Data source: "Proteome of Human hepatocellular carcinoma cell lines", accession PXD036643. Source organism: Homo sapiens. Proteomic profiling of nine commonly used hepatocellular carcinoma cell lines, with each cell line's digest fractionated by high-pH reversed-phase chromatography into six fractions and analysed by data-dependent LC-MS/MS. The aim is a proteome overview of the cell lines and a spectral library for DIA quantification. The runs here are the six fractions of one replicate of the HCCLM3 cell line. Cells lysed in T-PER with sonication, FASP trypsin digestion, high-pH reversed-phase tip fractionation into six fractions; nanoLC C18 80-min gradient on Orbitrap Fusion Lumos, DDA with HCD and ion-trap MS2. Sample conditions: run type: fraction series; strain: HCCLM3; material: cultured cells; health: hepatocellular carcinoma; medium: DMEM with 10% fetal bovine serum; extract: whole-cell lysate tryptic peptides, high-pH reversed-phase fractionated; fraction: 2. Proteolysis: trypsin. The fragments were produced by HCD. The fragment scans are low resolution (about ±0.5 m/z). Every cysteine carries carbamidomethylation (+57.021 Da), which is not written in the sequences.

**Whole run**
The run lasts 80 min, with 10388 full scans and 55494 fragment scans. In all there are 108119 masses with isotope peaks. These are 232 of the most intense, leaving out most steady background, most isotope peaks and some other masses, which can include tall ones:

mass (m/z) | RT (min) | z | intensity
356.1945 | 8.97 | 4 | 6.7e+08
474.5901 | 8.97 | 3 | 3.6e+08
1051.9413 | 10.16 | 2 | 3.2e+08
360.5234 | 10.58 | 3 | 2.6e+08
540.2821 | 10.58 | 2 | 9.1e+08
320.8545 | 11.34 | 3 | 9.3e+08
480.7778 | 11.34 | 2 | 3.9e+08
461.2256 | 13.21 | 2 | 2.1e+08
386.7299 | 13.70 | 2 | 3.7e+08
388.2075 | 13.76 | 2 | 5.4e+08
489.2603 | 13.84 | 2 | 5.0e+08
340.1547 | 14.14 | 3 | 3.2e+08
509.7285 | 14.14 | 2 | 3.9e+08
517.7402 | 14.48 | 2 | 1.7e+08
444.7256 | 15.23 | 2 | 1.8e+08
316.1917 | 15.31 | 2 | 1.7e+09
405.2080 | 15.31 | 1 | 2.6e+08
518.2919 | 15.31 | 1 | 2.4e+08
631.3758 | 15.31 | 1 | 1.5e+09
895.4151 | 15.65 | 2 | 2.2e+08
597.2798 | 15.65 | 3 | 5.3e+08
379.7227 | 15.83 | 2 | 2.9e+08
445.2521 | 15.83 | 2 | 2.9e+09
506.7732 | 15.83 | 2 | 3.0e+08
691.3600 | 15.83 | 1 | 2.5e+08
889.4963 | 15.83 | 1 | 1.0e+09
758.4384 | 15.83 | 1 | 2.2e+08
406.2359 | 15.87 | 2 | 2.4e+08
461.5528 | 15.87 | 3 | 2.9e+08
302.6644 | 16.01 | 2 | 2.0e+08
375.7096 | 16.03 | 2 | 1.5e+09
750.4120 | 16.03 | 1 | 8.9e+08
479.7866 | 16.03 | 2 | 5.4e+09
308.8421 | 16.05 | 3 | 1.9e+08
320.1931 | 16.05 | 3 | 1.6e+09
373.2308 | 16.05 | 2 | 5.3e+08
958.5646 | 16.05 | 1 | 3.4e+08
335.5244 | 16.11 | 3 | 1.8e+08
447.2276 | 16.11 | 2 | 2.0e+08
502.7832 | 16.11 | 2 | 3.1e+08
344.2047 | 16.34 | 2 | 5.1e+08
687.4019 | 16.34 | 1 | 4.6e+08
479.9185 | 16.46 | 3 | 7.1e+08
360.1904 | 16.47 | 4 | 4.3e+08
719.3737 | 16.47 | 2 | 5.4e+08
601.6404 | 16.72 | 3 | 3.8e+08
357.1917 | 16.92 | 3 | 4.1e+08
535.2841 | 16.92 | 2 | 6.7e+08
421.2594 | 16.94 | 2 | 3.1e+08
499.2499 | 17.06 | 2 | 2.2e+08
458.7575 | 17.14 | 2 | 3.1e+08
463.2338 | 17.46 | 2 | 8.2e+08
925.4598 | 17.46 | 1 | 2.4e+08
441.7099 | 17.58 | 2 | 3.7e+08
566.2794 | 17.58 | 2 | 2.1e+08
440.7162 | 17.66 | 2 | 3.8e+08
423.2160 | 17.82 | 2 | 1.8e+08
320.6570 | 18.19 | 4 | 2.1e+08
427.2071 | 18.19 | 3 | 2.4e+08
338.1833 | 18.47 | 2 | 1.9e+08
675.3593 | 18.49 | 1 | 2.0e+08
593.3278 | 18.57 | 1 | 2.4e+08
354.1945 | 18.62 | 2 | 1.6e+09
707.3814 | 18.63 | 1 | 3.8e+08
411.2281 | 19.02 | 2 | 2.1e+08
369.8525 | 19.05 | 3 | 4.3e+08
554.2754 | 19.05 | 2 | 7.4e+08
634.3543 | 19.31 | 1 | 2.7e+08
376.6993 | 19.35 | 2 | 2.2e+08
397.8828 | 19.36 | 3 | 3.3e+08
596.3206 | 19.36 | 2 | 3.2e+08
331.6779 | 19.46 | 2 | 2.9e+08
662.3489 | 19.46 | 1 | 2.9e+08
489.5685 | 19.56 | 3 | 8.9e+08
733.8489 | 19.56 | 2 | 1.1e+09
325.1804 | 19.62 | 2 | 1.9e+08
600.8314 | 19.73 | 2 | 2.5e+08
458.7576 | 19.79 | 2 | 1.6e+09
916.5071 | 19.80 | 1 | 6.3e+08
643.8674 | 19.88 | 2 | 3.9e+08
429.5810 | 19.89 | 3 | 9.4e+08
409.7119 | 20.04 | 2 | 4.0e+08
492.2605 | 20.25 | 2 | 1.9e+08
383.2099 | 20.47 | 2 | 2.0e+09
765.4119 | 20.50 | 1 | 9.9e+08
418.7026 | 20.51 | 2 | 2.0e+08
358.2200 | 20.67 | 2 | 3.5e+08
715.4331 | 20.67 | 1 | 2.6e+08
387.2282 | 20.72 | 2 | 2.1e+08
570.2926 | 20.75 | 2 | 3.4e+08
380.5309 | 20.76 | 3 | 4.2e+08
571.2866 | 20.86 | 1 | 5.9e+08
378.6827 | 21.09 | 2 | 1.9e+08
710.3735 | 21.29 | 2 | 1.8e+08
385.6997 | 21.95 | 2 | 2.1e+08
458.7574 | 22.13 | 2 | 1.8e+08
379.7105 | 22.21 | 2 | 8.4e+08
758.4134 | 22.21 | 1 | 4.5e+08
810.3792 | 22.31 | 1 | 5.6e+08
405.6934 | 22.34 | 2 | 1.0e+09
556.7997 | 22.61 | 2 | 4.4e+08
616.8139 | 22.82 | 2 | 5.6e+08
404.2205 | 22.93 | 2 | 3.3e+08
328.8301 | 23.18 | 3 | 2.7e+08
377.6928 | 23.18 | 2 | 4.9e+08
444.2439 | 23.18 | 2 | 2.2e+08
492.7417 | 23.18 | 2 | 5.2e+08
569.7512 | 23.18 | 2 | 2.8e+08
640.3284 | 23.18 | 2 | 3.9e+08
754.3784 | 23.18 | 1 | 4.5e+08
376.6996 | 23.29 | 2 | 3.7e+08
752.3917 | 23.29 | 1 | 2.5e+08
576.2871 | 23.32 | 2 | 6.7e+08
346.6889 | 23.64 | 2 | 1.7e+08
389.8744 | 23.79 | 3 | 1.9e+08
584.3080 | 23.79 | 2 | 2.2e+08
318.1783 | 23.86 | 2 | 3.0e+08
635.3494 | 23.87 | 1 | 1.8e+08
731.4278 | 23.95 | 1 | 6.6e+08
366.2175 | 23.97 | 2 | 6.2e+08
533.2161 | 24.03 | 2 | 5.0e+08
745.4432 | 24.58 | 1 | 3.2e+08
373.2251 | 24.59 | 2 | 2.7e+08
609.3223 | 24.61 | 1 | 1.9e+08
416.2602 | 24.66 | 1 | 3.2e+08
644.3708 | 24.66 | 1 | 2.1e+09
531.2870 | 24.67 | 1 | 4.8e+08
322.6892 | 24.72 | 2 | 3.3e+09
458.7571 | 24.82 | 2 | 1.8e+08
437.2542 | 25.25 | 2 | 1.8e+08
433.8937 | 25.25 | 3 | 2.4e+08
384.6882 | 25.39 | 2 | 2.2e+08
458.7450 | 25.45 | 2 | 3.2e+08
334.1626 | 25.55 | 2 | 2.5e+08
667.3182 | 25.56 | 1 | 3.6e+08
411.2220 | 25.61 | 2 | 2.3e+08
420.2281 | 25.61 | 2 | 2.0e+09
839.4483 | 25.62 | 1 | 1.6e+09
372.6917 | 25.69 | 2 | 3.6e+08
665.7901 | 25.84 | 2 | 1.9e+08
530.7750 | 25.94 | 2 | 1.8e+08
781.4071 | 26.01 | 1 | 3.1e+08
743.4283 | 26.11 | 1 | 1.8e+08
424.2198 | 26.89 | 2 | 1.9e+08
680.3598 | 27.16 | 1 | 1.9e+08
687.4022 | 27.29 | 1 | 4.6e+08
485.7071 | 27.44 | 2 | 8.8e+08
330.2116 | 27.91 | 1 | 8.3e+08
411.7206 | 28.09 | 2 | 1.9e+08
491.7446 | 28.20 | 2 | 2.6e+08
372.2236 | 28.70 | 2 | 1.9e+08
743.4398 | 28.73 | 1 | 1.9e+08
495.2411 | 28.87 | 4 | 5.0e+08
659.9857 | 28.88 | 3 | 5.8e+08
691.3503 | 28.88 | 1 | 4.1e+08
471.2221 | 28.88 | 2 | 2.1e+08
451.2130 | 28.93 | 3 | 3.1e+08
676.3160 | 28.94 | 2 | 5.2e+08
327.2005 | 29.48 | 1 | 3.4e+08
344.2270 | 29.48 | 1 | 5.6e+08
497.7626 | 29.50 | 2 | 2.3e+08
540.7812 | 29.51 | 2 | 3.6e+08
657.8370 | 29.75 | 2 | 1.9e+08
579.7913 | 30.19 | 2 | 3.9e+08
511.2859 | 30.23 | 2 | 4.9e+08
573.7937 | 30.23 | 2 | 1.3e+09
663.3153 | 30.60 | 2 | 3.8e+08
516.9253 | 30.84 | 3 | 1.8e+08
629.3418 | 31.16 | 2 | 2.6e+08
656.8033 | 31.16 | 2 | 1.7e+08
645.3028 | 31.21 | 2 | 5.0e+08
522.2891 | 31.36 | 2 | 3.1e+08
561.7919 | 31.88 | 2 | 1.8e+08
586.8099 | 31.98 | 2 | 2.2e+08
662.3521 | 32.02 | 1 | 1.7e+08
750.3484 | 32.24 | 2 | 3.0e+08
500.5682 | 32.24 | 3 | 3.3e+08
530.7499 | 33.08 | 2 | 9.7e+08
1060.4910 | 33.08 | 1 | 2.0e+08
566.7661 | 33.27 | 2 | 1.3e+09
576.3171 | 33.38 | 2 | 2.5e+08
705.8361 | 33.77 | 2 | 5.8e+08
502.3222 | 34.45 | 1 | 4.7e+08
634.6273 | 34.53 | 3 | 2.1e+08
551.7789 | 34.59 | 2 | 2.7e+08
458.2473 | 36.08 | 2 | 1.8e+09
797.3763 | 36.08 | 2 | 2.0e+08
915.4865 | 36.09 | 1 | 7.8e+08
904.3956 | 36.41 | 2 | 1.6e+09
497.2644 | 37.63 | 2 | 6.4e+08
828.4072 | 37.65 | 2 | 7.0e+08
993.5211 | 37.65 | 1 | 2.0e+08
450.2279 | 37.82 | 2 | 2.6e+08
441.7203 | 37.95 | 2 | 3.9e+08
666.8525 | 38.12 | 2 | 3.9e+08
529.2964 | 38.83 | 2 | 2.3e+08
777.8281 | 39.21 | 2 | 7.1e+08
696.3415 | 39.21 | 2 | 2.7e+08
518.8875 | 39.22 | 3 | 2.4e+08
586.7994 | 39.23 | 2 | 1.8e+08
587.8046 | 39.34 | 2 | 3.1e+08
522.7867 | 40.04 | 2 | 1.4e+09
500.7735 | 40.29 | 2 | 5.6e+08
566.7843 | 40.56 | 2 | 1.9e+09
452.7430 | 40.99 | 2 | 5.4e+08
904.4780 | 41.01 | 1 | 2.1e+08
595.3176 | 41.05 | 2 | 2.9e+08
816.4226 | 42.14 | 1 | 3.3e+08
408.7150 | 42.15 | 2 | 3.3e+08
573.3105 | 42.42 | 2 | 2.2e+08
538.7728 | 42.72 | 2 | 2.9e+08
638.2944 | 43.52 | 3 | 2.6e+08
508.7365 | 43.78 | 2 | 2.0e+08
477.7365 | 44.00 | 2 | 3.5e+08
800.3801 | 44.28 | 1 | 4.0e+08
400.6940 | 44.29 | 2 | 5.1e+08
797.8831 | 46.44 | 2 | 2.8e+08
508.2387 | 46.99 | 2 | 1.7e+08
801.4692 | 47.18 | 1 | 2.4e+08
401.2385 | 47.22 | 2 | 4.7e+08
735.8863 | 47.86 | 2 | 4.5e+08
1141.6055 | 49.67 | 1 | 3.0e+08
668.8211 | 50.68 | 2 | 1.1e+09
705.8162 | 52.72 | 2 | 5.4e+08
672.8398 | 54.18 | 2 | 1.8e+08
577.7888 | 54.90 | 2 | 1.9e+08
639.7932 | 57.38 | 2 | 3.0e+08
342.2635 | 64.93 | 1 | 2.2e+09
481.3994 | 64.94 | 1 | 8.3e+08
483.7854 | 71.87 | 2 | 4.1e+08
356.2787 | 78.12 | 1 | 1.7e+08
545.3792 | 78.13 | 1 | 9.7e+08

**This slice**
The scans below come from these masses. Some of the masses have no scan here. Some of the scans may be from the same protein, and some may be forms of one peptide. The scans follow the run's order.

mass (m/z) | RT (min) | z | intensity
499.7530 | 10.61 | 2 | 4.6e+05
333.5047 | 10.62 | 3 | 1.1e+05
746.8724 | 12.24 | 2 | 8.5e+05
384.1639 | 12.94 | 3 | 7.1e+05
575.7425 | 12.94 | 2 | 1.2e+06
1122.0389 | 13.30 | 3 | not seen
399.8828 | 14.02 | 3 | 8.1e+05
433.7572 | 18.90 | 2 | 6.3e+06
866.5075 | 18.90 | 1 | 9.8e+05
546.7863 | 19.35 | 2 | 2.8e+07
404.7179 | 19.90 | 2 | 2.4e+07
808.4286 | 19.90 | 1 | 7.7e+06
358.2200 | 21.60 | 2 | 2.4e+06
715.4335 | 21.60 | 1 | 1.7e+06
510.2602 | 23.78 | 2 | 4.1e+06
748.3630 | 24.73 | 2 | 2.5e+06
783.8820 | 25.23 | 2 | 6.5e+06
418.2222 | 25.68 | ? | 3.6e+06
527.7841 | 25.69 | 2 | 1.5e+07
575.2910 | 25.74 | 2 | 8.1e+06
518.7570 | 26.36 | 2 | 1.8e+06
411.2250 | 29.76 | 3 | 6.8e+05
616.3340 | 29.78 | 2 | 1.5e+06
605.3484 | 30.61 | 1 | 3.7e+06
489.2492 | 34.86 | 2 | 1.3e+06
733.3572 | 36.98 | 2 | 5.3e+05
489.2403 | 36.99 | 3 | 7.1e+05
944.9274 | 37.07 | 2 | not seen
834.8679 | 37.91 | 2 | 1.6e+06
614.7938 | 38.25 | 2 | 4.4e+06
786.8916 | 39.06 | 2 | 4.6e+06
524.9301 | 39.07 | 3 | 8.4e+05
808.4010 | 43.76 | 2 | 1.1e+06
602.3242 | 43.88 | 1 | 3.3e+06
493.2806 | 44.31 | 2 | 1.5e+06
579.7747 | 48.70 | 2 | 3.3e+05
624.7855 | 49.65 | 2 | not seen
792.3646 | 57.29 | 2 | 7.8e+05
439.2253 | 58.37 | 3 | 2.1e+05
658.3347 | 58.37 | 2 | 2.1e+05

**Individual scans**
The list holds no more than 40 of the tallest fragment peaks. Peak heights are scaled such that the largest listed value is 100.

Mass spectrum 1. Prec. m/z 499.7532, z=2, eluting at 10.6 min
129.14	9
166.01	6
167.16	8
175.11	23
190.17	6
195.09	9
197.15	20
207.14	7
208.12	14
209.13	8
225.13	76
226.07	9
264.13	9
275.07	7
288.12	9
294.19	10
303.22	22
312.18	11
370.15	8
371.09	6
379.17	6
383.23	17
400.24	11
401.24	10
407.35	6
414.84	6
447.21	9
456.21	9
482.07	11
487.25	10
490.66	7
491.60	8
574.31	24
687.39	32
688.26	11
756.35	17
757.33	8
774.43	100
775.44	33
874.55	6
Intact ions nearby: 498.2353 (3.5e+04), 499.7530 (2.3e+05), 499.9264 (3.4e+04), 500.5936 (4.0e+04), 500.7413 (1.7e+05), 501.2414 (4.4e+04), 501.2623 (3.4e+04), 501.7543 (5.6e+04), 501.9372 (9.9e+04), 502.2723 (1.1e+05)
Fragment assignments: 175.11 -> y1 +R, 303.22 -> y2 +Q, 400.24 -> y3 +P, 487.25 -> y4 +S, 574.31 -> y5 +S, 288.12 -> y5(2+), 687.39 -> y6 +L, 774.43 -> y7 +S, 456.21 -> y8(2+) +H, 225.13 -> b2 +SH, 312.18 -> b3 +S, 383.23 -> y3-NH3, 756.35 -> y7-H2O, 447.21 -> y8-H2O(2+), 207.14 -> b2-H2O, 208.12 -> b2-NH3, 294.19 -> b3-H2O, 407.35 -> b4-H2O, 197.15 -> a2, 490.66 -> parent-H2O(2+), 688.26 -> y6 M+1, 775.44 -> y7 M+1
Candidate: SHSLSSPQR 0.99
Source protein: Zinc finger CCCH domain-containing protein 13 (ZC3H13, Q5T200)

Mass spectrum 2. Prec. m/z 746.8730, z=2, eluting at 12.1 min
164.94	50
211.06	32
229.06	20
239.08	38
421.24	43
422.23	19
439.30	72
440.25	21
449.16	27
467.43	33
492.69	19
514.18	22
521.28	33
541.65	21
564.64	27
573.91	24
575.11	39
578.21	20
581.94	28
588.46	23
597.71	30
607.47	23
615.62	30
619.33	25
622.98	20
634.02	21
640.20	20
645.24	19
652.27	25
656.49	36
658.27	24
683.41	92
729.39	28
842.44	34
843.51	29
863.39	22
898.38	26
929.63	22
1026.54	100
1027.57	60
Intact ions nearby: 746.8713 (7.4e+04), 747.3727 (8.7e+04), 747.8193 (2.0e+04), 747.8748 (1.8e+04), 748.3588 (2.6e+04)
Fragment assignments: 521.28 -> y5, 658.27 -> y6 +H, 842.44 -> y8 +PS, 929.63 -> y9 +S, 1026.54 -> y10 +P, 229.06 -> b2 +ID, 467.43 -> b4 +TH, 211.06 -> b2-H2O, 449.16 -> b4-H2O, 439.30 -> a4, 1027.57 -> y10 M+1
Candidate: IDTHPSPSHSSTVK 0.99
Source protein: THO complex subunit 2 (THOC2, Q8NI27)

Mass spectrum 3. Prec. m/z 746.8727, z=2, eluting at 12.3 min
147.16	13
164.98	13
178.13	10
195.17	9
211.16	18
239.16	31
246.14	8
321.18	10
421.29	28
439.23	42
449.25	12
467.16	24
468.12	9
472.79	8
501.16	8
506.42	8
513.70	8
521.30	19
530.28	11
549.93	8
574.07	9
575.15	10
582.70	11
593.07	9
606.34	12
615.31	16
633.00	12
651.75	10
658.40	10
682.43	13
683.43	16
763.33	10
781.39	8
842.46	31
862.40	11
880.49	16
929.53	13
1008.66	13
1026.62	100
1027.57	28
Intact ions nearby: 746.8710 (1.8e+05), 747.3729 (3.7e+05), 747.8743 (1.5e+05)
Same precursor as scan 2 and at about the same time. Recurring here: scan 2's b4, y5, y6, y8, y9 and y10.
Fragment assignments: 147.16 -> y1 +K, 246.14 -> y2 +V, 521.30 -> y5 +SST, 658.40 -> y6 +H, 842.46 -> y8 +PS, 929.53 -> y9 +S, 1026.62 -> y10 +P, 513.70 -> y10(2+), 633.00 -> y12(2+) +TH, 467.16 -> b4, 530.28 -> b10(2+), 211.16 -> b2-H2O, 449.25 -> b4-H2O, 439.23 -> a4, 468.12 -> b4 M+1, 1027.57 -> y10 M+1
Candidate: IDTHPSPSHSSTVK 0.99
Source protein: THO complex subunit 2 (THOC2, Q8NI27)

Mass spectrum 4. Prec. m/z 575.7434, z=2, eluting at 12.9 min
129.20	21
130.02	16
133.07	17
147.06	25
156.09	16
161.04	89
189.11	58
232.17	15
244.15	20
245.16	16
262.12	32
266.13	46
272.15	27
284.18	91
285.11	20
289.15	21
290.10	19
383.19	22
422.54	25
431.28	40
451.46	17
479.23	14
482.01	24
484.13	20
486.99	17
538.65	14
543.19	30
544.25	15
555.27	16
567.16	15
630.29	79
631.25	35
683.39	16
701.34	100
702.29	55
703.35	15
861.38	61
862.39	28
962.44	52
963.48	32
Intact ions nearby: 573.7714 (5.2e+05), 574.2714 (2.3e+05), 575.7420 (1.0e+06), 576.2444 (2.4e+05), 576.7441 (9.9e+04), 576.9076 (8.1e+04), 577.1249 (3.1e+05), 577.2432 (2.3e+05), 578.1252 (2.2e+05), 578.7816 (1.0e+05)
Fragment assignments: 147.06 -> y1 +K, 284.18 -> y2 +H, 383.19 -> y3 +V, 543.19 -> y4 +C, 630.29 -> y5 +S, 701.34 -> y6 +A, 861.38 -> y7 +C, 431.28 -> y7(2+), 962.44 -> y8 +T, 482.01 -> y8(2+), 189.11 -> b2 +GM, 290.10 -> b3 +T, 266.13 -> y2-H2O, 683.39 -> y6-H2O, 272.15 -> b3-H2O, 161.04 -> a2, 262.12 -> a3, 631.25 -> y5 M+1, 702.29 -> y6 M+1, 862.39 -> y7 M+1, 963.48 -> y8 M+1
Candidate: GMTCASCVHK 0.99
Source protein: Copper-transporting ATPase 1 (ATP7A, Q04656)

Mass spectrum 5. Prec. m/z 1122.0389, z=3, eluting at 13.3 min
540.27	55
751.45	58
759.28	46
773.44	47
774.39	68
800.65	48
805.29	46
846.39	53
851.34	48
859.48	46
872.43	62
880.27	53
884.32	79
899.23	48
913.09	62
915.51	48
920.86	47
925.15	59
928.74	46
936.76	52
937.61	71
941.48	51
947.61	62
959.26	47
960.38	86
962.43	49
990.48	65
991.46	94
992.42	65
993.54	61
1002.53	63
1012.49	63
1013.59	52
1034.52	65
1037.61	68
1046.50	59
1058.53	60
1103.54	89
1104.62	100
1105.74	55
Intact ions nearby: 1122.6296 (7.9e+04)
Fragment assignments: -
Candidate: not identified

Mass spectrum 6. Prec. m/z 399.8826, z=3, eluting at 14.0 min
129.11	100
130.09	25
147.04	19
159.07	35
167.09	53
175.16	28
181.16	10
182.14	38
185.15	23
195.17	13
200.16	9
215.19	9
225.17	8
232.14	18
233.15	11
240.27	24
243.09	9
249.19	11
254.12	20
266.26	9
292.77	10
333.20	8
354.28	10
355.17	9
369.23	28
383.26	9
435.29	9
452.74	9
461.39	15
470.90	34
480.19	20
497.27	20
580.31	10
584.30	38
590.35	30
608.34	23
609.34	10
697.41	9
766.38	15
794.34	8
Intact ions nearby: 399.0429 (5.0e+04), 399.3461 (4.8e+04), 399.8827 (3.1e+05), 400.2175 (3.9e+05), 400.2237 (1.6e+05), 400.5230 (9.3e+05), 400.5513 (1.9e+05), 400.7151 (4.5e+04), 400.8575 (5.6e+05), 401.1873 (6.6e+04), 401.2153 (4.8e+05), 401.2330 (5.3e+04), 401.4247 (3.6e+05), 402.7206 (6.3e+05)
Fragment assignments: 147.04 -> y1 +K, 333.20 -> y2 +W, 167.09 -> y2(2+), 461.39 -> y3 +Q, 590.35 -> y4 +E, 470.90 -> y7(2+) +PRP, 608.34 -> b5, 369.23 -> b6(2+) +E, 129.11 -> y1-H2O, 159.07 -> immonium W, 609.34 -> b5 M+1
Candidate: EKPRPEQWK 0.98
Source protein: DENN domain-containing protein 3 (DENND3, A2RUS2)

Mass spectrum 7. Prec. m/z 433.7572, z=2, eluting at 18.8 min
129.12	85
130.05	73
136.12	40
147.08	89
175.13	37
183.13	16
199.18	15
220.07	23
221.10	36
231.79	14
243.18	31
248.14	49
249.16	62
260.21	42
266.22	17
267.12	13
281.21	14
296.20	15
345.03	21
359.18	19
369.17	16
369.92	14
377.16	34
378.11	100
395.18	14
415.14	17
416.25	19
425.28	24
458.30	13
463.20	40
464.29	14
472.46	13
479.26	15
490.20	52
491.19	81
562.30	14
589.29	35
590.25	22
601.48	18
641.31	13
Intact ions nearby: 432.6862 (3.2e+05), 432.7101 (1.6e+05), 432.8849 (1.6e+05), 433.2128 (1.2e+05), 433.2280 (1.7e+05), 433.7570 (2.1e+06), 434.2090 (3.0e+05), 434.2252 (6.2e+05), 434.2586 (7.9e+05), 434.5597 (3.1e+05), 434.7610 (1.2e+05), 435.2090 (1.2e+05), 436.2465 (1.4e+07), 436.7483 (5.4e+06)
Fragment assignments: 147.08 -> y1 +K, 260.21 -> y2 +L, 359.18 -> y3 +V, 472.46 -> y4 +I, 601.48 -> y5 +E, 369.92 -> y6(2+) +H, 266.22 -> b2 +QH, 395.18 -> b3 +E, 129.12 -> y1-H2O, 248.14 -> b2-H2O, 249.16 -> b2-NH3, 377.16 -> b3-H2O, 378.11 -> b3-NH3, 490.20 -> b4-H2O, 589.29 -> b5-H2O
Candidate: QHEIVLK 0.99
Source protein: Nuclear pore complex protein Nup133 (NUP133, Q8WUM0)

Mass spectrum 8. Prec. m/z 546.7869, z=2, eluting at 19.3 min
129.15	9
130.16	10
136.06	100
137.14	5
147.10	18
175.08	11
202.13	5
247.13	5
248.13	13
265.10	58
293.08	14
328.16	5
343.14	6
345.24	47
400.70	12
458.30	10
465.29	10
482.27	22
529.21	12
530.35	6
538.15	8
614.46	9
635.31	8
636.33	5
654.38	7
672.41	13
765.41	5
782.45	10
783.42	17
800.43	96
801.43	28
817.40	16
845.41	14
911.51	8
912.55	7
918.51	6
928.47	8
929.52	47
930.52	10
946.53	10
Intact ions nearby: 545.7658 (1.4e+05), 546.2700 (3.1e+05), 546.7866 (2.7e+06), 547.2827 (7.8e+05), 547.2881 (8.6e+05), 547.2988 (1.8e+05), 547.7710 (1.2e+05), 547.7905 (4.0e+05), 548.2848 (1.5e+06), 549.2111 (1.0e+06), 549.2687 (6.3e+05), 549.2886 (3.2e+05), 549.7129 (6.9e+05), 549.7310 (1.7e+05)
Fragment assignments: 147.10 -> y1 +K, 345.24 -> b3 +KTD, 482.27 -> b4 +H, 783.42 -> b7 +SIT, 946.53 -> b8 +Y, 129.15 -> y1-H2O, 130.16 -> y1-NH3, 845.41 -> y7-H2O, 328.16 -> b3-NH3, 765.41 -> b7-H2O, 928.47 -> b8-H2O, 929.52 -> b8-NH3, 202.13 -> a2, 654.38 -> a6, 918.51 -> a8, 136.06 -> immonium Y, 930.52 -> b8-NH3 M+1
Candidate: KTDHSITYK 0.95
Source protein: Isoform B0 of Neuropilin-2 (NRP2, O60462-4)

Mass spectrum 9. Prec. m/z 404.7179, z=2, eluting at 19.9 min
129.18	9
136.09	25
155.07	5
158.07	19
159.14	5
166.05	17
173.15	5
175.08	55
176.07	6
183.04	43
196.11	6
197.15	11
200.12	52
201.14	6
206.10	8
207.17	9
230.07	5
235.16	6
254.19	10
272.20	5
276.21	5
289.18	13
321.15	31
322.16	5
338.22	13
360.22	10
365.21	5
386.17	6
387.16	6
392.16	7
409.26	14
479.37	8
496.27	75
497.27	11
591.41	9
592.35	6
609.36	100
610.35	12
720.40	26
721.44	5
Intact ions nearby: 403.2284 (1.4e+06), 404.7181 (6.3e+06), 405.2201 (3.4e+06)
Fragment assignments: 175.08 -> y1 +R, 338.22 -> y2 +Y, 409.26 -> y3 +A, 496.27 -> y4 +S, 609.36 -> y5 +I, 200.12 -> b2 +AQ, 158.07 -> y1-NH3, 321.15 -> y2-NH3, 392.16 -> y3-NH3, 591.41 -> y5-H2O, 720.40 -> y6-NH3, 360.22 -> y6-H2O(2+), 183.04 -> b2-NH3, 136.09 -> immonium Y, 497.27 -> y4 M+1, 610.35 -> y5 M+1, 721.44 -> y6-NH3 M+1
Candidate: AQISAYR 0.95
Source protein: Caspase-8 (CASP8, Q14790)

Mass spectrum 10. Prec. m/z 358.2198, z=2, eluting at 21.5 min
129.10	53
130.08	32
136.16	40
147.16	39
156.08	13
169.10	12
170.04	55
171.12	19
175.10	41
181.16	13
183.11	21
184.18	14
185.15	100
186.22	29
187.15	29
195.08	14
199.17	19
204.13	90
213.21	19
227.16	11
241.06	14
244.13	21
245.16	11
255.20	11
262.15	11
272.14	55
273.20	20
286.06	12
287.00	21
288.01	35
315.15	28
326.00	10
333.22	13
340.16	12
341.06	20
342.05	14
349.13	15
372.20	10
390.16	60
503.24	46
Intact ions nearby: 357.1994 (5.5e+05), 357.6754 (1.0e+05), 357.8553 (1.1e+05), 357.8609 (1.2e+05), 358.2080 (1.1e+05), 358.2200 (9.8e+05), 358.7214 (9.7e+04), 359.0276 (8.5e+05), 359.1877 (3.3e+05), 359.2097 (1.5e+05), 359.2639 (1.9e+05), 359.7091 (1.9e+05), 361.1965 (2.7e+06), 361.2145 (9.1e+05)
Fragment assignments: 147.16 -> y1 +K, 204.13 -> y2 +G, 333.22 -> y3 +E, 390.16 -> y4 +G, 503.24 -> y5 +L, 213.21 -> b2 +VI, 129.10 -> y1-H2O, 315.15 -> y3-H2O, 372.20 -> y4-H2O, 195.08 -> b2-H2O, 185.15 -> a2, 349.13 -> parent-H2O(2+)
Candidate: VILGEGK 0.98
Source protein: Caspase-8 (CASP8, Q14790)

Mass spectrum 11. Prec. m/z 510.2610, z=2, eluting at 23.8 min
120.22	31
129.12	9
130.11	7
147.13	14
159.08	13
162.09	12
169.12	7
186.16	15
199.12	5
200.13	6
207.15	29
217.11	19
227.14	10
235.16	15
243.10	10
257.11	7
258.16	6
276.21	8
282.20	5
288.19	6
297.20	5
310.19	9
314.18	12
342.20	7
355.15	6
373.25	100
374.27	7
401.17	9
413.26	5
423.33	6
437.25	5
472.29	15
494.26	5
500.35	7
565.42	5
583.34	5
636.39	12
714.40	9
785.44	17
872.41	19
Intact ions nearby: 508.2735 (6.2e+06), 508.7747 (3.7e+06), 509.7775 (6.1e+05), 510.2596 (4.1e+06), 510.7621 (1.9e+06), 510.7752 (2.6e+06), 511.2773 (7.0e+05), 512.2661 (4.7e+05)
Fragment assignments: 147.13 -> y1 +K, 276.21 -> y2 +E, 373.25 -> y3 +P, 472.29 -> y4 +V, 714.40 -> y6 +NQ, 785.44 -> y7 +A, 872.41 -> y8 +S, 235.16 -> b2 +FS, 129.12 -> y1-H2O, 355.15 -> y3-H2O, 583.34 -> y5-NH3, 217.11 -> b2-H2O, 288.19 -> b3-H2O, 207.15 -> a2, 374.27 -> y3 M+1
Candidate: FSANQVPEK 0.99
Source protein: All-trans-retinol 13,14-reductase (RETSAT, Q6NUM9)

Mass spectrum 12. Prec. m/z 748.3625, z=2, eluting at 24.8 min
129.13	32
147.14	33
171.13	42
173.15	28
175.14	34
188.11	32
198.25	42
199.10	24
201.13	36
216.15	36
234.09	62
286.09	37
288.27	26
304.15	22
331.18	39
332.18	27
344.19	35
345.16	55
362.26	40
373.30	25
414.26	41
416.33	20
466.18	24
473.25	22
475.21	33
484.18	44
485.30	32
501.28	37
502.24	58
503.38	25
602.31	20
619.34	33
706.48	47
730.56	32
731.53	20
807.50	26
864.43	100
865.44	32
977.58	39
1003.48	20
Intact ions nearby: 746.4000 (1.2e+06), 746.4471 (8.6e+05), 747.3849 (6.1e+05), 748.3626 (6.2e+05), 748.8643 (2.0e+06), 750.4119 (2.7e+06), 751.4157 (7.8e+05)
Fragment assignments: 147.14 -> y1 +K, 234.09 -> y2 +S, 362.26 -> y3 +Q, 475.21 -> y4 +L, 619.34 -> y6 +GS, 706.48 -> y7 +S, 807.50 -> y8 +T, 864.43 -> y9 +G, 977.58 -> y10 +L, 216.15 -> b2 +QS, 129.13 -> y1-H2O, 602.31 -> y6-NH3, 414.26 -> b4-H2O, 501.28 -> b5-H2O, 502.24 -> b5-NH3, 1003.48 -> b11-H2O, 188.11 -> a2, 503.38 -> b5-NH3 M+1, 865.44 -> y9 M+1
Candidate: QSTDSLGTSGSLQSK 0.99
Source protein: Rab GTPase-binding effector protein 1 (RABEP1, Q15276)

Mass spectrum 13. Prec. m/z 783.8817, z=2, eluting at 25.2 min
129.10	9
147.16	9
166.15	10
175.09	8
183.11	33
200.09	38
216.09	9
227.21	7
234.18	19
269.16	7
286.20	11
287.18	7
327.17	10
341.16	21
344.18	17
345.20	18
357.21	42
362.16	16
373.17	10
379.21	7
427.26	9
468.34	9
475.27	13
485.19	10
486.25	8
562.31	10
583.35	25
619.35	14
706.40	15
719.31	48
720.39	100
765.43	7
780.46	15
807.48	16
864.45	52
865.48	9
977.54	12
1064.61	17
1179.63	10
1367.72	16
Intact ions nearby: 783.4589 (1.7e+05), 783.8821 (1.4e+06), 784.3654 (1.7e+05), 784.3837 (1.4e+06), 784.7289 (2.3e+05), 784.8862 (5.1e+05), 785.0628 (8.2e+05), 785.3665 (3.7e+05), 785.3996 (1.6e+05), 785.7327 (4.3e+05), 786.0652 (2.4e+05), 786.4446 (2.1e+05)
Relative to scan 12, this peptide measures about 71.04 Da heavier. The peaks in common include that scan's y2, y3, y4, y6, y7, y8, y9 and y10. Moved by the same mass: scan 12's b2 to 287.18 (b3 here).
Fragment assignments: 147.16 -> y1 +K, 234.18 -> y2 +S, 362.16 -> y3 +Q, 475.27 -> y4 +L, 562.31 -> y5 +S, 619.35 -> y6 +G, 706.40 -> y7 +S, 807.48 -> y8 +T, 864.45 -> y9 +G, 977.54 -> y10 +L, 1064.61 -> y11 +S, 1179.63 -> y12 +D, 1367.72 -> y14 +ST, 200.09 -> b2 +AQ, 287.18 -> b3 +S, 129.10 -> y1-H2O, 216.09 -> y2-H2O, 344.18 -> y3-H2O, 345.20 -> y3-NH3, 183.11 -> b2-NH3, 269.16 -> b3-H2O, 485.19 -> b5-H2O, 865.48 -> y9 M+1
Candidate: AQSTDSLGTSGSLQSK 0.99
Source protein: Rab GTPase-binding effector protein 1 (RABEP1, Q15276)

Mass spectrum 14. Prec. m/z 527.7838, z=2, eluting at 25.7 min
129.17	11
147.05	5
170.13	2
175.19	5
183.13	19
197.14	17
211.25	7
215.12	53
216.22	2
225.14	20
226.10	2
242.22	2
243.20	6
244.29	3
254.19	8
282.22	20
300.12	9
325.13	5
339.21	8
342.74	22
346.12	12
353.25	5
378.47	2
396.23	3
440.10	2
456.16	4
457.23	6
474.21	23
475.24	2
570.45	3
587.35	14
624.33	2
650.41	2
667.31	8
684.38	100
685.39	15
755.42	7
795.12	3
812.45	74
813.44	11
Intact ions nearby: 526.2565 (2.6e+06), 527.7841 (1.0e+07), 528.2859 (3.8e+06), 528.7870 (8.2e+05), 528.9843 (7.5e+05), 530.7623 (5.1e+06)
Fragment assignments: 175.19 -> y1 +R, 346.12 -> y3 +GN, 474.21 -> y4 +Q, 587.35 -> y5 +I, 684.38 -> y6 +P, 342.74 -> y6(2+), 755.42 -> y7 +A, 812.45 -> y8 +G, 243.20 -> b2 +EI, 300.12 -> b3 +G, 456.16 -> y4-H2O, 457.23 -> y4-NH3, 667.31 -> y6-NH3, 225.14 -> b2-H2O, 282.22 -> b3-H2O, 353.25 -> b4-H2O, 215.12 -> a2, 475.24 -> y4 M+1, 685.39 -> y6 M+1, 813.44 -> y8 M+1
Candidate: EIGAPIQGNR 0.99
Source protein: Splicing factor 3B subunit 2 (SF3B2, Q13435)

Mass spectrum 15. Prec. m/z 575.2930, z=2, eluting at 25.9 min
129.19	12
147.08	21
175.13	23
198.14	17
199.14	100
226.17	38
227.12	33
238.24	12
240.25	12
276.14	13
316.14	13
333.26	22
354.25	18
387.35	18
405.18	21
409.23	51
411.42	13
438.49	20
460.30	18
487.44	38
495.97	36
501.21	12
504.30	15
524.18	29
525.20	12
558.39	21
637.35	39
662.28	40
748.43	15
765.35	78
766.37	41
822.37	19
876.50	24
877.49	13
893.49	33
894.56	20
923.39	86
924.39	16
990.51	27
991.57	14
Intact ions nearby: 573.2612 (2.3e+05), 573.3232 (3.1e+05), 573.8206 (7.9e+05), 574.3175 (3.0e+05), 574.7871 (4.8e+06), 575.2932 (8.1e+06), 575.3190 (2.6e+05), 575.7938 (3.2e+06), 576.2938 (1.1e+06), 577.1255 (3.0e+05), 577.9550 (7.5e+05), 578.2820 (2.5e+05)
Fragment assignments: 147.08 -> y1 +K, 276.14 -> y2 +E, 405.18 -> y3 +E, 504.30 -> y4 +V, 662.28 -> y6 +GT, 822.37 -> y7 +C, 923.39 -> y8 +T, 199.14 -> a2, 460.30 -> a4, 924.39 -> y8 M+1
Candidate: LITCGTVEEK 0.99
Source protein: DNA excision repair protein ERCC-6-like (ERCC6L, Q2NKX8)

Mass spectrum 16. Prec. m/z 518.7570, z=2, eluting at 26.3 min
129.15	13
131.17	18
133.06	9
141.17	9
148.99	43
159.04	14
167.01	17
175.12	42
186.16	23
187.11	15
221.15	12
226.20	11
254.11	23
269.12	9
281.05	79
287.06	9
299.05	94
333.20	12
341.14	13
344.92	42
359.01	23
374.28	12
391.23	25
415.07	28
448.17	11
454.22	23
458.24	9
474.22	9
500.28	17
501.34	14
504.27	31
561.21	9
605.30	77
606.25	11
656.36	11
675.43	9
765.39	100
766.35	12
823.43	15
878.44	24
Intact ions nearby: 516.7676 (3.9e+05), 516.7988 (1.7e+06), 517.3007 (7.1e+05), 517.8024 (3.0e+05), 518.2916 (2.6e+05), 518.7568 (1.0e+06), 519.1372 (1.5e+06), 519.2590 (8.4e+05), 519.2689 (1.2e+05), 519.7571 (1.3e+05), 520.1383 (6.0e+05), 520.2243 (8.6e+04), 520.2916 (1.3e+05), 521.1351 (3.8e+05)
Fragment assignments: 175.12 -> y1 +R, 391.23 -> y3 +SE, 504.27 -> y4 +I, 605.30 -> y5 +T, 765.39 -> y6 +C, 878.44 -> y7 +L, 159.04 -> b2 +GT, 254.11 -> b3-H2O, 131.17 -> a2, 606.25 -> y5 M+1, 766.35 -> y6 M+1
Candidate: GTLCTISER 0.99
Source protein: Adenylate cyclase type 7 (ADCY7, P51828)

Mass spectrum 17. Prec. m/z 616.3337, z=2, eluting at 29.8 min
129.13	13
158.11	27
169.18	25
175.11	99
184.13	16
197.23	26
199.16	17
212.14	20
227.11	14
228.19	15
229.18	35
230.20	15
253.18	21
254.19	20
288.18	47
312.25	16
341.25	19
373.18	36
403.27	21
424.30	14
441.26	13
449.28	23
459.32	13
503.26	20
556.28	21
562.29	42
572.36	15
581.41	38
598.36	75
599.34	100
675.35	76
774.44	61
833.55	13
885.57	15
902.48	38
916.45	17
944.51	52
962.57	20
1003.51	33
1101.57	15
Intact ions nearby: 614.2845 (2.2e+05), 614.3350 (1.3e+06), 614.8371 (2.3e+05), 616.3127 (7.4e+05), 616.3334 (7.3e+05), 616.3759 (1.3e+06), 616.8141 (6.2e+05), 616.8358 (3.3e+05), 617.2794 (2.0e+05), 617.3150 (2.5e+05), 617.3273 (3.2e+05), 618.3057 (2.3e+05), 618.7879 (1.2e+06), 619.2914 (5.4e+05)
Fragment assignments: 175.11 -> y1 +R, 288.18 -> y2 +I, 833.55 -> y7, 962.57 -> y8 +E, 599.34 -> b5, 944.51 -> b8 +ESE, 158.11 -> y1-NH3, 1101.57 -> y9-NH3, 253.18 -> b2-NH3, 581.41 -> b5-H2O, 916.45 -> a8
Candidate: IRESIESEIR 0.99
Source protein: Transitional endoplasmic reticulum ATPase (VCP, P55072)

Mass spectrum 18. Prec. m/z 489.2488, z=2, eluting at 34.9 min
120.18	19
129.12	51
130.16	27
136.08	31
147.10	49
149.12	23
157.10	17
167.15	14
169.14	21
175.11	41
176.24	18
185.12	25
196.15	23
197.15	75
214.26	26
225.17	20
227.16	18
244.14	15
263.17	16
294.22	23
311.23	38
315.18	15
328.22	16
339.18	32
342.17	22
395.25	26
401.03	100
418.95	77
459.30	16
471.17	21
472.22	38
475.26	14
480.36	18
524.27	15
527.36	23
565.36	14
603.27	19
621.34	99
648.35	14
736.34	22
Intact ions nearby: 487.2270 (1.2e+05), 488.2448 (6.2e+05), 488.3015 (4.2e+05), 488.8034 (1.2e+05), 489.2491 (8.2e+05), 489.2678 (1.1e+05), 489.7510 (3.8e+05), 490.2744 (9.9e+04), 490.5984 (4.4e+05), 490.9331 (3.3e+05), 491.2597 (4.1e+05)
Fragment assignments: 147.10 -> y1 +K, 294.22 -> y2 +F, 395.25 -> y3 +T, 524.27 -> y4 +E, 621.34 -> y5 +P, 311.23 -> y5(2+), 736.34 -> y6 +D, 129.12 -> y1-H2O, 603.27 -> y5-H2O, 225.17 -> b2-NH3, 339.18 -> b3-H2O, 565.36 -> b5-H2O, 214.26 -> a2, 480.36 -> parent-H2O(2+), 120.18 -> immonium F
Candidate: QIDPETFK 0.99
Source protein: DENN domain-containing protein 3 (DENND3, A2RUS2)

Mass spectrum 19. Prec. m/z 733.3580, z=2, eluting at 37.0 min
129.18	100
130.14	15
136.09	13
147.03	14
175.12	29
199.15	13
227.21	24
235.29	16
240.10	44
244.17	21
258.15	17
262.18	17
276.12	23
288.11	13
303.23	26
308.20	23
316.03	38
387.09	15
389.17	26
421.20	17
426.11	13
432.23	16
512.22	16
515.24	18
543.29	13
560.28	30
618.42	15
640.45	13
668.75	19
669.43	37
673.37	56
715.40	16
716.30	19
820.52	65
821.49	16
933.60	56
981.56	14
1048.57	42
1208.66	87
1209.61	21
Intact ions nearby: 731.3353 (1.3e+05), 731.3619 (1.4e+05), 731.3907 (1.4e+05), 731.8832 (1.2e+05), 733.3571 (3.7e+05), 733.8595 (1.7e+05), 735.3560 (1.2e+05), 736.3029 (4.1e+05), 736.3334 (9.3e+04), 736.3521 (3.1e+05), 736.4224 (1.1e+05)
Fragment assignments: 175.12 -> y1 +R, 303.23 -> y3 +GA, 432.23 -> y4 +E, 560.28 -> y5 +Q, 673.37 -> y6 +I, 820.52 -> y7 +F, 933.60 -> y8 +L, 1048.57 -> y9 +D, 1208.66 -> y10 +C, 258.15 -> b2 +EK, 543.29 -> y5-NH3, 240.10 -> b2-H2O, 515.24 -> b4-H2O, 821.49 -> y7 M+1, 1209.61 -> y10 M+1
Candidate: EKCDLFIQEGAR 0.99
Source protein: Cytokine-like nuclear factor N-PAC (GLYR1, Q49A26)

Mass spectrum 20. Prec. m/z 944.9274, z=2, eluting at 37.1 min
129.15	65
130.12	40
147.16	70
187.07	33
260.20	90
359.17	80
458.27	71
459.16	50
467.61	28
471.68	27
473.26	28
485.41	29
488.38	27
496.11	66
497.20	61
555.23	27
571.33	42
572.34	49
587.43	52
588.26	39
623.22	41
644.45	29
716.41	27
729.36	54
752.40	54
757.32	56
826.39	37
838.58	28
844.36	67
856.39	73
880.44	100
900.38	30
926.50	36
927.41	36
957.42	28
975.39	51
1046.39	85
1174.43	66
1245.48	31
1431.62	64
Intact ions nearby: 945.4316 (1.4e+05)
Fragment assignments: 147.16 -> y1 +K, 260.20 -> y2 +L, 359.17 -> y3 +V, 587.43 -> y5 +EV, 644.45 -> y6 +G, 757.32 -> b7, 844.36 -> b8 +S, 975.39 -> b9 +M, 488.38 -> b9(2+), 1046.39 -> b10 +A, 1174.43 -> b11 +Q, 1245.48 -> b12 +A, 1431.62 -> b14 +GE, 716.41 -> b14(2+), 129.15 -> y1-H2O, 826.39 -> b8-H2O, 957.42 -> b9-H2O, 729.36 -> a7
Candidate: SGACEDHSMAQAGEVVLK 0.99
Source protein: Copper-transporting ATPase 1 (ATP7A, Q04656)

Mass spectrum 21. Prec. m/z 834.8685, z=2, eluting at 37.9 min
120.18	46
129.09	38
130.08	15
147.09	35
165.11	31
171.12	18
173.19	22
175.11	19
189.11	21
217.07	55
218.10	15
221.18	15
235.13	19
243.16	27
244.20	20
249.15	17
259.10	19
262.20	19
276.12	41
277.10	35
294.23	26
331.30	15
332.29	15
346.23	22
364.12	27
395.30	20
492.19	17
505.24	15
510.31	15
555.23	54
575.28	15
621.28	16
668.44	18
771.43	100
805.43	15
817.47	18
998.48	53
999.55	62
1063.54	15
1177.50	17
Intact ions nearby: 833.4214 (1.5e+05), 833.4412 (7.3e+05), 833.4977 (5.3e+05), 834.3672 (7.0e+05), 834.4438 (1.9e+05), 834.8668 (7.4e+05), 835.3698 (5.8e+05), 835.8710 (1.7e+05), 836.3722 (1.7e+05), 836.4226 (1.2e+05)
Fragment assignments: 147.09 -> y1 +K, 294.23 -> y2 +F, 395.30 -> y3 +T, 555.23 -> y4 +C, 668.44 -> y5 +I, 805.43 -> y6 +H, 1177.50 -> y9 +EEN, 217.07 -> b2 +TD, 364.12 -> b3 +F, 492.19 -> b4 +Q, 621.28 -> b5 +E, 129.09 -> y1-H2O, 276.12 -> y2-H2O, 346.23 -> b3-H2O, 189.11 -> a2, 120.18 -> immonium F
Candidate: TDFQEENHICTFK 0.99
Source protein: Leucine-rich repeats and immunoglobulin-like domains protein 3 (LRIG3, Q6UXM1)

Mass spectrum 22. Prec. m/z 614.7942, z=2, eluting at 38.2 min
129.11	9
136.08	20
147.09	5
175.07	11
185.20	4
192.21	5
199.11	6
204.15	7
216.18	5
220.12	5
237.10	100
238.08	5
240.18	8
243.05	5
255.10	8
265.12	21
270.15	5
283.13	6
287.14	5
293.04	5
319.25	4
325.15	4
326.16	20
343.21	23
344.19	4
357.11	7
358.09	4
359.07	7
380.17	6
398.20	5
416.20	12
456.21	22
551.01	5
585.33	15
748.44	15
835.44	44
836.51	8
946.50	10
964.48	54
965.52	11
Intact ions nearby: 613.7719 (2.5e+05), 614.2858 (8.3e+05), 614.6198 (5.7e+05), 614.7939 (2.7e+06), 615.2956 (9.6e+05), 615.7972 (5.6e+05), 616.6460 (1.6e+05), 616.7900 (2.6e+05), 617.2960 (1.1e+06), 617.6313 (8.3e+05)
Fragment assignments: 175.07 -> y1 +R, 343.21 -> y3 +PA, 456.21 -> y4 +L, 585.33 -> y5 +E, 748.44 -> y6 +Y, 835.44 -> y7 +S, 964.48 -> y8 +E, 265.12 -> b2 +TY, 325.15 -> y3-H2O, 326.16 -> y3-NH3, 946.50 -> y8-H2O, 237.10 -> a2, 136.08 -> immonium Y, 836.51 -> y7 M+1, 965.52 -> y8 M+1
Candidate: TYESYELPAR 0.99
Source protein: Copper-transporting ATPase 1 (ATP7A, Q04656)

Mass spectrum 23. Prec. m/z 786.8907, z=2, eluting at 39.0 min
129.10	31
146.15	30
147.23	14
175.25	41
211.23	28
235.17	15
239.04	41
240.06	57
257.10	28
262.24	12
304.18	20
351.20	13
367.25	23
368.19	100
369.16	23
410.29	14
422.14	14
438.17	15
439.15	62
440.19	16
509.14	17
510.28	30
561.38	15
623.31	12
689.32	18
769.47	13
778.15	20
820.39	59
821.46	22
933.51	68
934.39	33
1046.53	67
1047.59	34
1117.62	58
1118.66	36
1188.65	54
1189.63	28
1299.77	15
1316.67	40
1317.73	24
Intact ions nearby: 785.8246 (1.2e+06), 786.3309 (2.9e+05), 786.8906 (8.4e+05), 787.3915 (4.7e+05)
Fragment assignments: 175.25 -> y1 +R, 304.18 -> y2 +E, 561.38 -> y4 +QE, 689.32 -> y5 +Q, 820.39 -> y6 +M, 933.51 -> y7 +L, 1046.53 -> y8 +L, 1117.62 -> y9 +A, 1188.65 -> y10 +A, 1316.67 -> y11 +Q, 257.10 -> b2 +QQ, 240.06 -> b2-NH3, 367.25 -> b3-H2O, 368.19 -> b3-NH3, 438.17 -> b4-H2O, 439.15 -> b4-NH3, 509.14 -> b5-H2O, 510.28 -> b5-NH3, 623.31 -> b6-NH3, 778.15 -> parent-H2O(2+), 369.16 -> b3-NH3 M+1, 440.19 -> b4-NH3 M+1, 821.46 -> y6 M+1, 934.39 -> y7 M+1, 1047.59 -> y8 M+1, 1118.66 -> y9 M+1, 1189.63 -> y10 M+1, 1317.73 -> y11 M+1
Candidate: QQQAALLMQQEER 0.99
Source protein: Splicing factor 3B subunit 2 (SF3B2, Q13435)

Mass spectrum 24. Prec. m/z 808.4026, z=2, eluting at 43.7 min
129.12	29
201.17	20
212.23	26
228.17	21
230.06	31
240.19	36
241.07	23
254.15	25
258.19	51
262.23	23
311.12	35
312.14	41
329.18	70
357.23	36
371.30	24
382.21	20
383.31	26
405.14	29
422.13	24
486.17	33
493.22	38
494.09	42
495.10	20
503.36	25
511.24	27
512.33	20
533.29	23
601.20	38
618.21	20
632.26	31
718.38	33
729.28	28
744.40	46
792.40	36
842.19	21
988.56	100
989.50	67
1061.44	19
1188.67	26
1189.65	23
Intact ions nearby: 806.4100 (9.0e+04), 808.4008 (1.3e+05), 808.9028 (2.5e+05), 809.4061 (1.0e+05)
Fragment assignments: 503.36 -> y4, 632.26 -> y5 +E, 792.40 -> y6 +C, 988.56 -> y8 +PV, 1188.67 -> y10 +TV, 744.40 -> y13(2+) +EAV, 258.19 -> b2 +QE, 329.18 -> b3 +A, 129.12 -> y1-H2O, 371.30 -> y3-NH3, 240.19 -> b2-H2O, 311.12 -> b3-H2O, 312.14 -> b3-NH3, 511.24 -> b5-H2O, 230.06 -> a2, 989.50 -> y8 M+1, 1189.65 -> y10 M+1
Candidate: QEAVTVPVCEDQLK 0.99
Source protein: Serine/threonine-protein kinase SMG1 (SMG1, Q96Q15)

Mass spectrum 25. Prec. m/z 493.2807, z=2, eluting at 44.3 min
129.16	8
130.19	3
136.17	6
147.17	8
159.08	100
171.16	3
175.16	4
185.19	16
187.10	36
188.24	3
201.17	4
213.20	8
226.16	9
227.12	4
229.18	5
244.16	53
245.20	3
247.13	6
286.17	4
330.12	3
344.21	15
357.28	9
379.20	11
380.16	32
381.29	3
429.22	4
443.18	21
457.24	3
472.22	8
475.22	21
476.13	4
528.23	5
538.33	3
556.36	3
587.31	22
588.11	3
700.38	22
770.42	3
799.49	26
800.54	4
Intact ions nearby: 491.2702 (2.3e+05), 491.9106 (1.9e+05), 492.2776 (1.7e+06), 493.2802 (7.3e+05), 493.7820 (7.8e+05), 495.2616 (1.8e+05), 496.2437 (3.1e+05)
Fragment assignments: 147.17 -> y1 +K, 244.16 -> y2 +P, 357.28 -> y3 +L, 472.22 -> y4 +D, 587.31 -> y5 +D, 700.38 -> y6 +I, 799.49 -> y7 +V, 187.10 -> b2 +SV, 286.17 -> b3 +V, 129.16 -> y1-H2O, 226.16 -> y2-H2O, 159.08 -> a2, 800.54 -> y7 M+1
Candidate: SVVIDDLPK 0.99
Source protein: DNA excision repair protein ERCC-6-like (ERCC6L, Q2NKX8)

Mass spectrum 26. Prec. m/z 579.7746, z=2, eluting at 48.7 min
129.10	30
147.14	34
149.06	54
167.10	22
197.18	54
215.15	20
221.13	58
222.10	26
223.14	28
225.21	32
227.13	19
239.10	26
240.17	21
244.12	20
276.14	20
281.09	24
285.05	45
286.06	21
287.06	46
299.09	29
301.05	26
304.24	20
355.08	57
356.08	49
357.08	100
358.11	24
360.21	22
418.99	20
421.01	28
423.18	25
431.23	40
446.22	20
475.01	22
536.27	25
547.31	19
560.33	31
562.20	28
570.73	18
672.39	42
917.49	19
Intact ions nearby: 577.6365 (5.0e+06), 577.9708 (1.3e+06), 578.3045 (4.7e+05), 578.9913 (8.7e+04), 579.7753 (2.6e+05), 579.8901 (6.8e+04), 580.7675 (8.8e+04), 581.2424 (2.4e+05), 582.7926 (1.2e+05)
Fragment assignments: 147.14 -> y1 +K, 360.21 -> y3 +NV, 431.23 -> y4 +A, 560.33 -> y5 +E, 225.21 -> b2 +(pyro)-QL, 129.10 -> y1-H2O, 917.49 -> y8-NH3, 197.18 -> a2, 570.73 -> parent-H2O(2+)
Candidate: (pyro)-QLENMEANVK 0.99
Source protein: Cyclin-T1 (CCNT1, O60563)

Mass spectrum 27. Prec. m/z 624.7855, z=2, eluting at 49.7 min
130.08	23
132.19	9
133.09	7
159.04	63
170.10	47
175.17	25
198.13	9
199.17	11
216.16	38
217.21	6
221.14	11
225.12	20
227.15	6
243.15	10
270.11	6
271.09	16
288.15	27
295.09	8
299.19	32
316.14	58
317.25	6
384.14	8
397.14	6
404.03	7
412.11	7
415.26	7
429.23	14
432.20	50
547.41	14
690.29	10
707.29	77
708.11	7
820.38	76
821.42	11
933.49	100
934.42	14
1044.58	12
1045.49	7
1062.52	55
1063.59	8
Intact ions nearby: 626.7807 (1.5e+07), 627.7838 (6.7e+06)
Fragment assignments: 175.17 -> y1 +R, 432.20 -> y3 +QE, 547.41 -> y4 +D, 707.29 -> y5 +C, 820.38 -> y6 +I, 933.49 -> y7 +L, 1062.52 -> y8 +E, 316.14 -> b2 +WE, 429.23 -> b3 +L, 415.26 -> y3-NH3, 690.29 -> y5-NH3, 1044.58 -> y8-H2O, 412.11 -> b3-NH3, 288.15 -> a2, 708.11 -> y5 M+1, 821.42 -> y6 M+1, 934.42 -> y7 M+1, 1063.59 -> y8 M+1
Candidate: WELICDQER 0.99
Source protein: Formin-like protein 2 (FMNL2, Q96PY5) (or a close relative)

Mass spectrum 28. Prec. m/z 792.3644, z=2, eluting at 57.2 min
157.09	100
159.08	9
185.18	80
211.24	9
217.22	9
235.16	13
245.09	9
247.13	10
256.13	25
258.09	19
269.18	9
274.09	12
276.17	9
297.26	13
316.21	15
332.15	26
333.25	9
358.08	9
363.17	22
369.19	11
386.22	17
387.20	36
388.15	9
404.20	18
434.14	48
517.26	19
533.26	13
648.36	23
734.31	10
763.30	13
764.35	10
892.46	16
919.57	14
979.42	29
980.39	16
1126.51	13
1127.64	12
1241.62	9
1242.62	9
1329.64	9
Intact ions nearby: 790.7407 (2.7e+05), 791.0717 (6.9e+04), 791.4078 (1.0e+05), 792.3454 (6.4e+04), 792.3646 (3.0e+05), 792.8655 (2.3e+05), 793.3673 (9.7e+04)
Fragment assignments: 276.17 -> y2 +EK, 404.20 -> y3 +Q, 517.26 -> y4 +L, 648.36 -> y5 +M, 763.30 -> y6 +D, 892.46 -> y7 +E, 979.42 -> y8 +S, 1126.51 -> y9 +F, 1241.62 -> y10 +D, 185.18 -> b2 +AL, 256.13 -> b3 +A, 258.09 -> y2-H2O, 386.22 -> y3-H2O, 387.20 -> y3-NH3, 157.09 -> a2, 388.15 -> y3-NH3 M+1, 980.39 -> y8 M+1, 1242.62 -> y10 M+1
Candidate: ALASDFSEDMLQEK 0.99
Source protein: Nuclear pore complex protein Nup133 (NUP133, Q8WUM0)

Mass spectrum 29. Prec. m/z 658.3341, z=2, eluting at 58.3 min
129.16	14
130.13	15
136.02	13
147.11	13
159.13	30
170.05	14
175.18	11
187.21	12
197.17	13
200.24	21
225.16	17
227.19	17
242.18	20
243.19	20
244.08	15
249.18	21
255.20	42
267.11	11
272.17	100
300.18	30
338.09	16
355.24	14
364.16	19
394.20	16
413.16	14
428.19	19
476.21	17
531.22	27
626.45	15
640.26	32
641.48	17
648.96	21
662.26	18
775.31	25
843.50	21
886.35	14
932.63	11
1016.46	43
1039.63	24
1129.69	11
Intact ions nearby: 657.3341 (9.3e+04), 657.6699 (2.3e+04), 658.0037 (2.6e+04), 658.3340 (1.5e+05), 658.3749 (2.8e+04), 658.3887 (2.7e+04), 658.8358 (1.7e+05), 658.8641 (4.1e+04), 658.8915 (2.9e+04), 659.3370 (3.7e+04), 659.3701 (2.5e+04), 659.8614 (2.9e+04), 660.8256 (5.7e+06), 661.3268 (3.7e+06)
Fragment assignments: 147.11 -> y1 +K, 394.20 -> y3 +SC, 531.22 -> y4 +H, 662.26 -> y5 +M, 775.31 -> y6 +L, 1016.46 -> y8 +LQ, 1129.69 -> y9 +I, 300.18 -> b2 +WI, 413.16 -> b3 +L, 129.16 -> y1-H2O, 130.13 -> y1-NH3, 886.35 -> y7-NH3, 272.17 -> a2
Candidate: WILQLMHSCK 0.99
Source protein: Exocyst complex component 2 (EXOC2, Q96KP1)

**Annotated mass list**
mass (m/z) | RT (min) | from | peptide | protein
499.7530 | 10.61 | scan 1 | SHSLSSPQR | ZC3H13
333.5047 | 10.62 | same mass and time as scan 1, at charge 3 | SHSLSSPQR | ZC3H13
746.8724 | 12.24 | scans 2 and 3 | IDTHPSPSHSSTVK | THOC2
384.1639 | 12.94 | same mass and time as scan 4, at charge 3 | GMTCASCVHK | ATP7A
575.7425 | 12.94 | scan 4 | GMTCASCVHK | ATP7A
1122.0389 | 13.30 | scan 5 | unlabelled | -
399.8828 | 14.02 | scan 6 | EKPRPEQWK | DENND3
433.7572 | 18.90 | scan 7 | QHEIVLK | NUP133
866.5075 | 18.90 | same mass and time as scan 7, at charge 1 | QHEIVLK | NUP133
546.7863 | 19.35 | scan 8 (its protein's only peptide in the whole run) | KTDHSITYK | NRP2 (rests on one peptide)
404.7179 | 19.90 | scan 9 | AQISAYR | CASP8
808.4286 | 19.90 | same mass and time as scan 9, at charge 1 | AQISAYR | CASP8
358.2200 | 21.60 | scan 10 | VILGEGK | CASP8
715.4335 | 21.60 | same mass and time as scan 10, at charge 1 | VILGEGK | CASP8
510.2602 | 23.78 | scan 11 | FSANQVPEK | RETSAT
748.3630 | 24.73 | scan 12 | QSTDSLGTSGSLQSK | RABEP1
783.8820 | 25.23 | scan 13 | AQSTDSLGTSGSLQSK | RABEP1
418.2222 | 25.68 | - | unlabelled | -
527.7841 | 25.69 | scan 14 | EIGAPIQGNR | SF3B2
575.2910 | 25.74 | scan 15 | LITCGTVEEK | ERCC6L
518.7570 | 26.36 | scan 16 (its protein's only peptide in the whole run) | GTLCTISER | ADCY7 (rests on one peptide)
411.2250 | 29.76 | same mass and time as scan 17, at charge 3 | IRESIESEIR | VCP
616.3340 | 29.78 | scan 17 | IRESIESEIR | VCP
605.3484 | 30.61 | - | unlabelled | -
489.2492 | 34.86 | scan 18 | QIDPETFK | DENND3
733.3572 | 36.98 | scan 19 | EKCDLFIQEGAR | GLYR1
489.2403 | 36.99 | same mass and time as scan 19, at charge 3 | EKCDLFIQEGAR | GLYR1
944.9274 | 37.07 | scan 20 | SGACEDHSMAQAGEVVLK | ATP7A
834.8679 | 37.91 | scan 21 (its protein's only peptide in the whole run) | TDFQEENHICTFK | LRIG3 (rests on one peptide)
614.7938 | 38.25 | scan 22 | TYESYELPAR | ATP7A
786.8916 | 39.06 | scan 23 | QQQAALLMQQEER | SF3B2
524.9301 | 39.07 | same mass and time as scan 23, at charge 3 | QQQAALLMQQEER | SF3B2
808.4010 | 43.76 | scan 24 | QEAVTVPVCEDQLK | SMG1
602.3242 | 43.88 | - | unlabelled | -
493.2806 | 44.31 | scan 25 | SVVIDDLPK | ERCC6L
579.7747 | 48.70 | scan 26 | (pyro)-QLENMEANVK | CCNT1
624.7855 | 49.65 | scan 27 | WELICDQER | FMNL2 (or a close relative)
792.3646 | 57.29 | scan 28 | ALASDFSEDMLQEK | NUP133
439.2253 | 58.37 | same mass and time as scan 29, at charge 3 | WILQLMHSCK | EXOC2
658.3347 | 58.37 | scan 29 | WILQLMHSCK | EXOC2

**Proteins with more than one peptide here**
- Scans 4, 20 and 22: 3 peptides of Copper-transporting ATPase 1 (ATP7A, Q04656). These scans cover residues 157-174, 572-581 and 1414-1423 of its 1500 residues.
- Scans 6 and 18: 2 peptides of DENN domain-containing protein 3 (DENND3, A2RUS2). These scans cover residues 9-17 and 683-690 of its 1198 residues.
- Scans 7 and 28: 2 peptides of Nuclear pore complex protein Nup133 (NUP133, Q8WUM0). These scans cover residues 781-787 and 978-991 of its 1156 residues.
- Scans 9 and 10: 2 peptides of Caspase-8 (CASP8, Q14790). These scans cover residues 96-102 and 150-156 of its 479 residues.
- Scans 12 and 13: 2 peptides of Rab GTPase-binding effector protein 1 (RABEP1, Q15276). These scans cover residues 405-420 of its 862 residues.
- Scans 14 and 23: 2 peptides of Splicing factor 3B subunit 2 (SF3B2, Q13435). These scans cover residues 38-47 and 151-163 of its 895 residues.
- Scans 15 and 25: 2 peptides of DNA excision repair protein ERCC-6-like (ERCC6L, Q2NKX8). These scans cover residues 584-593 and 774-782 of its 1250 residues.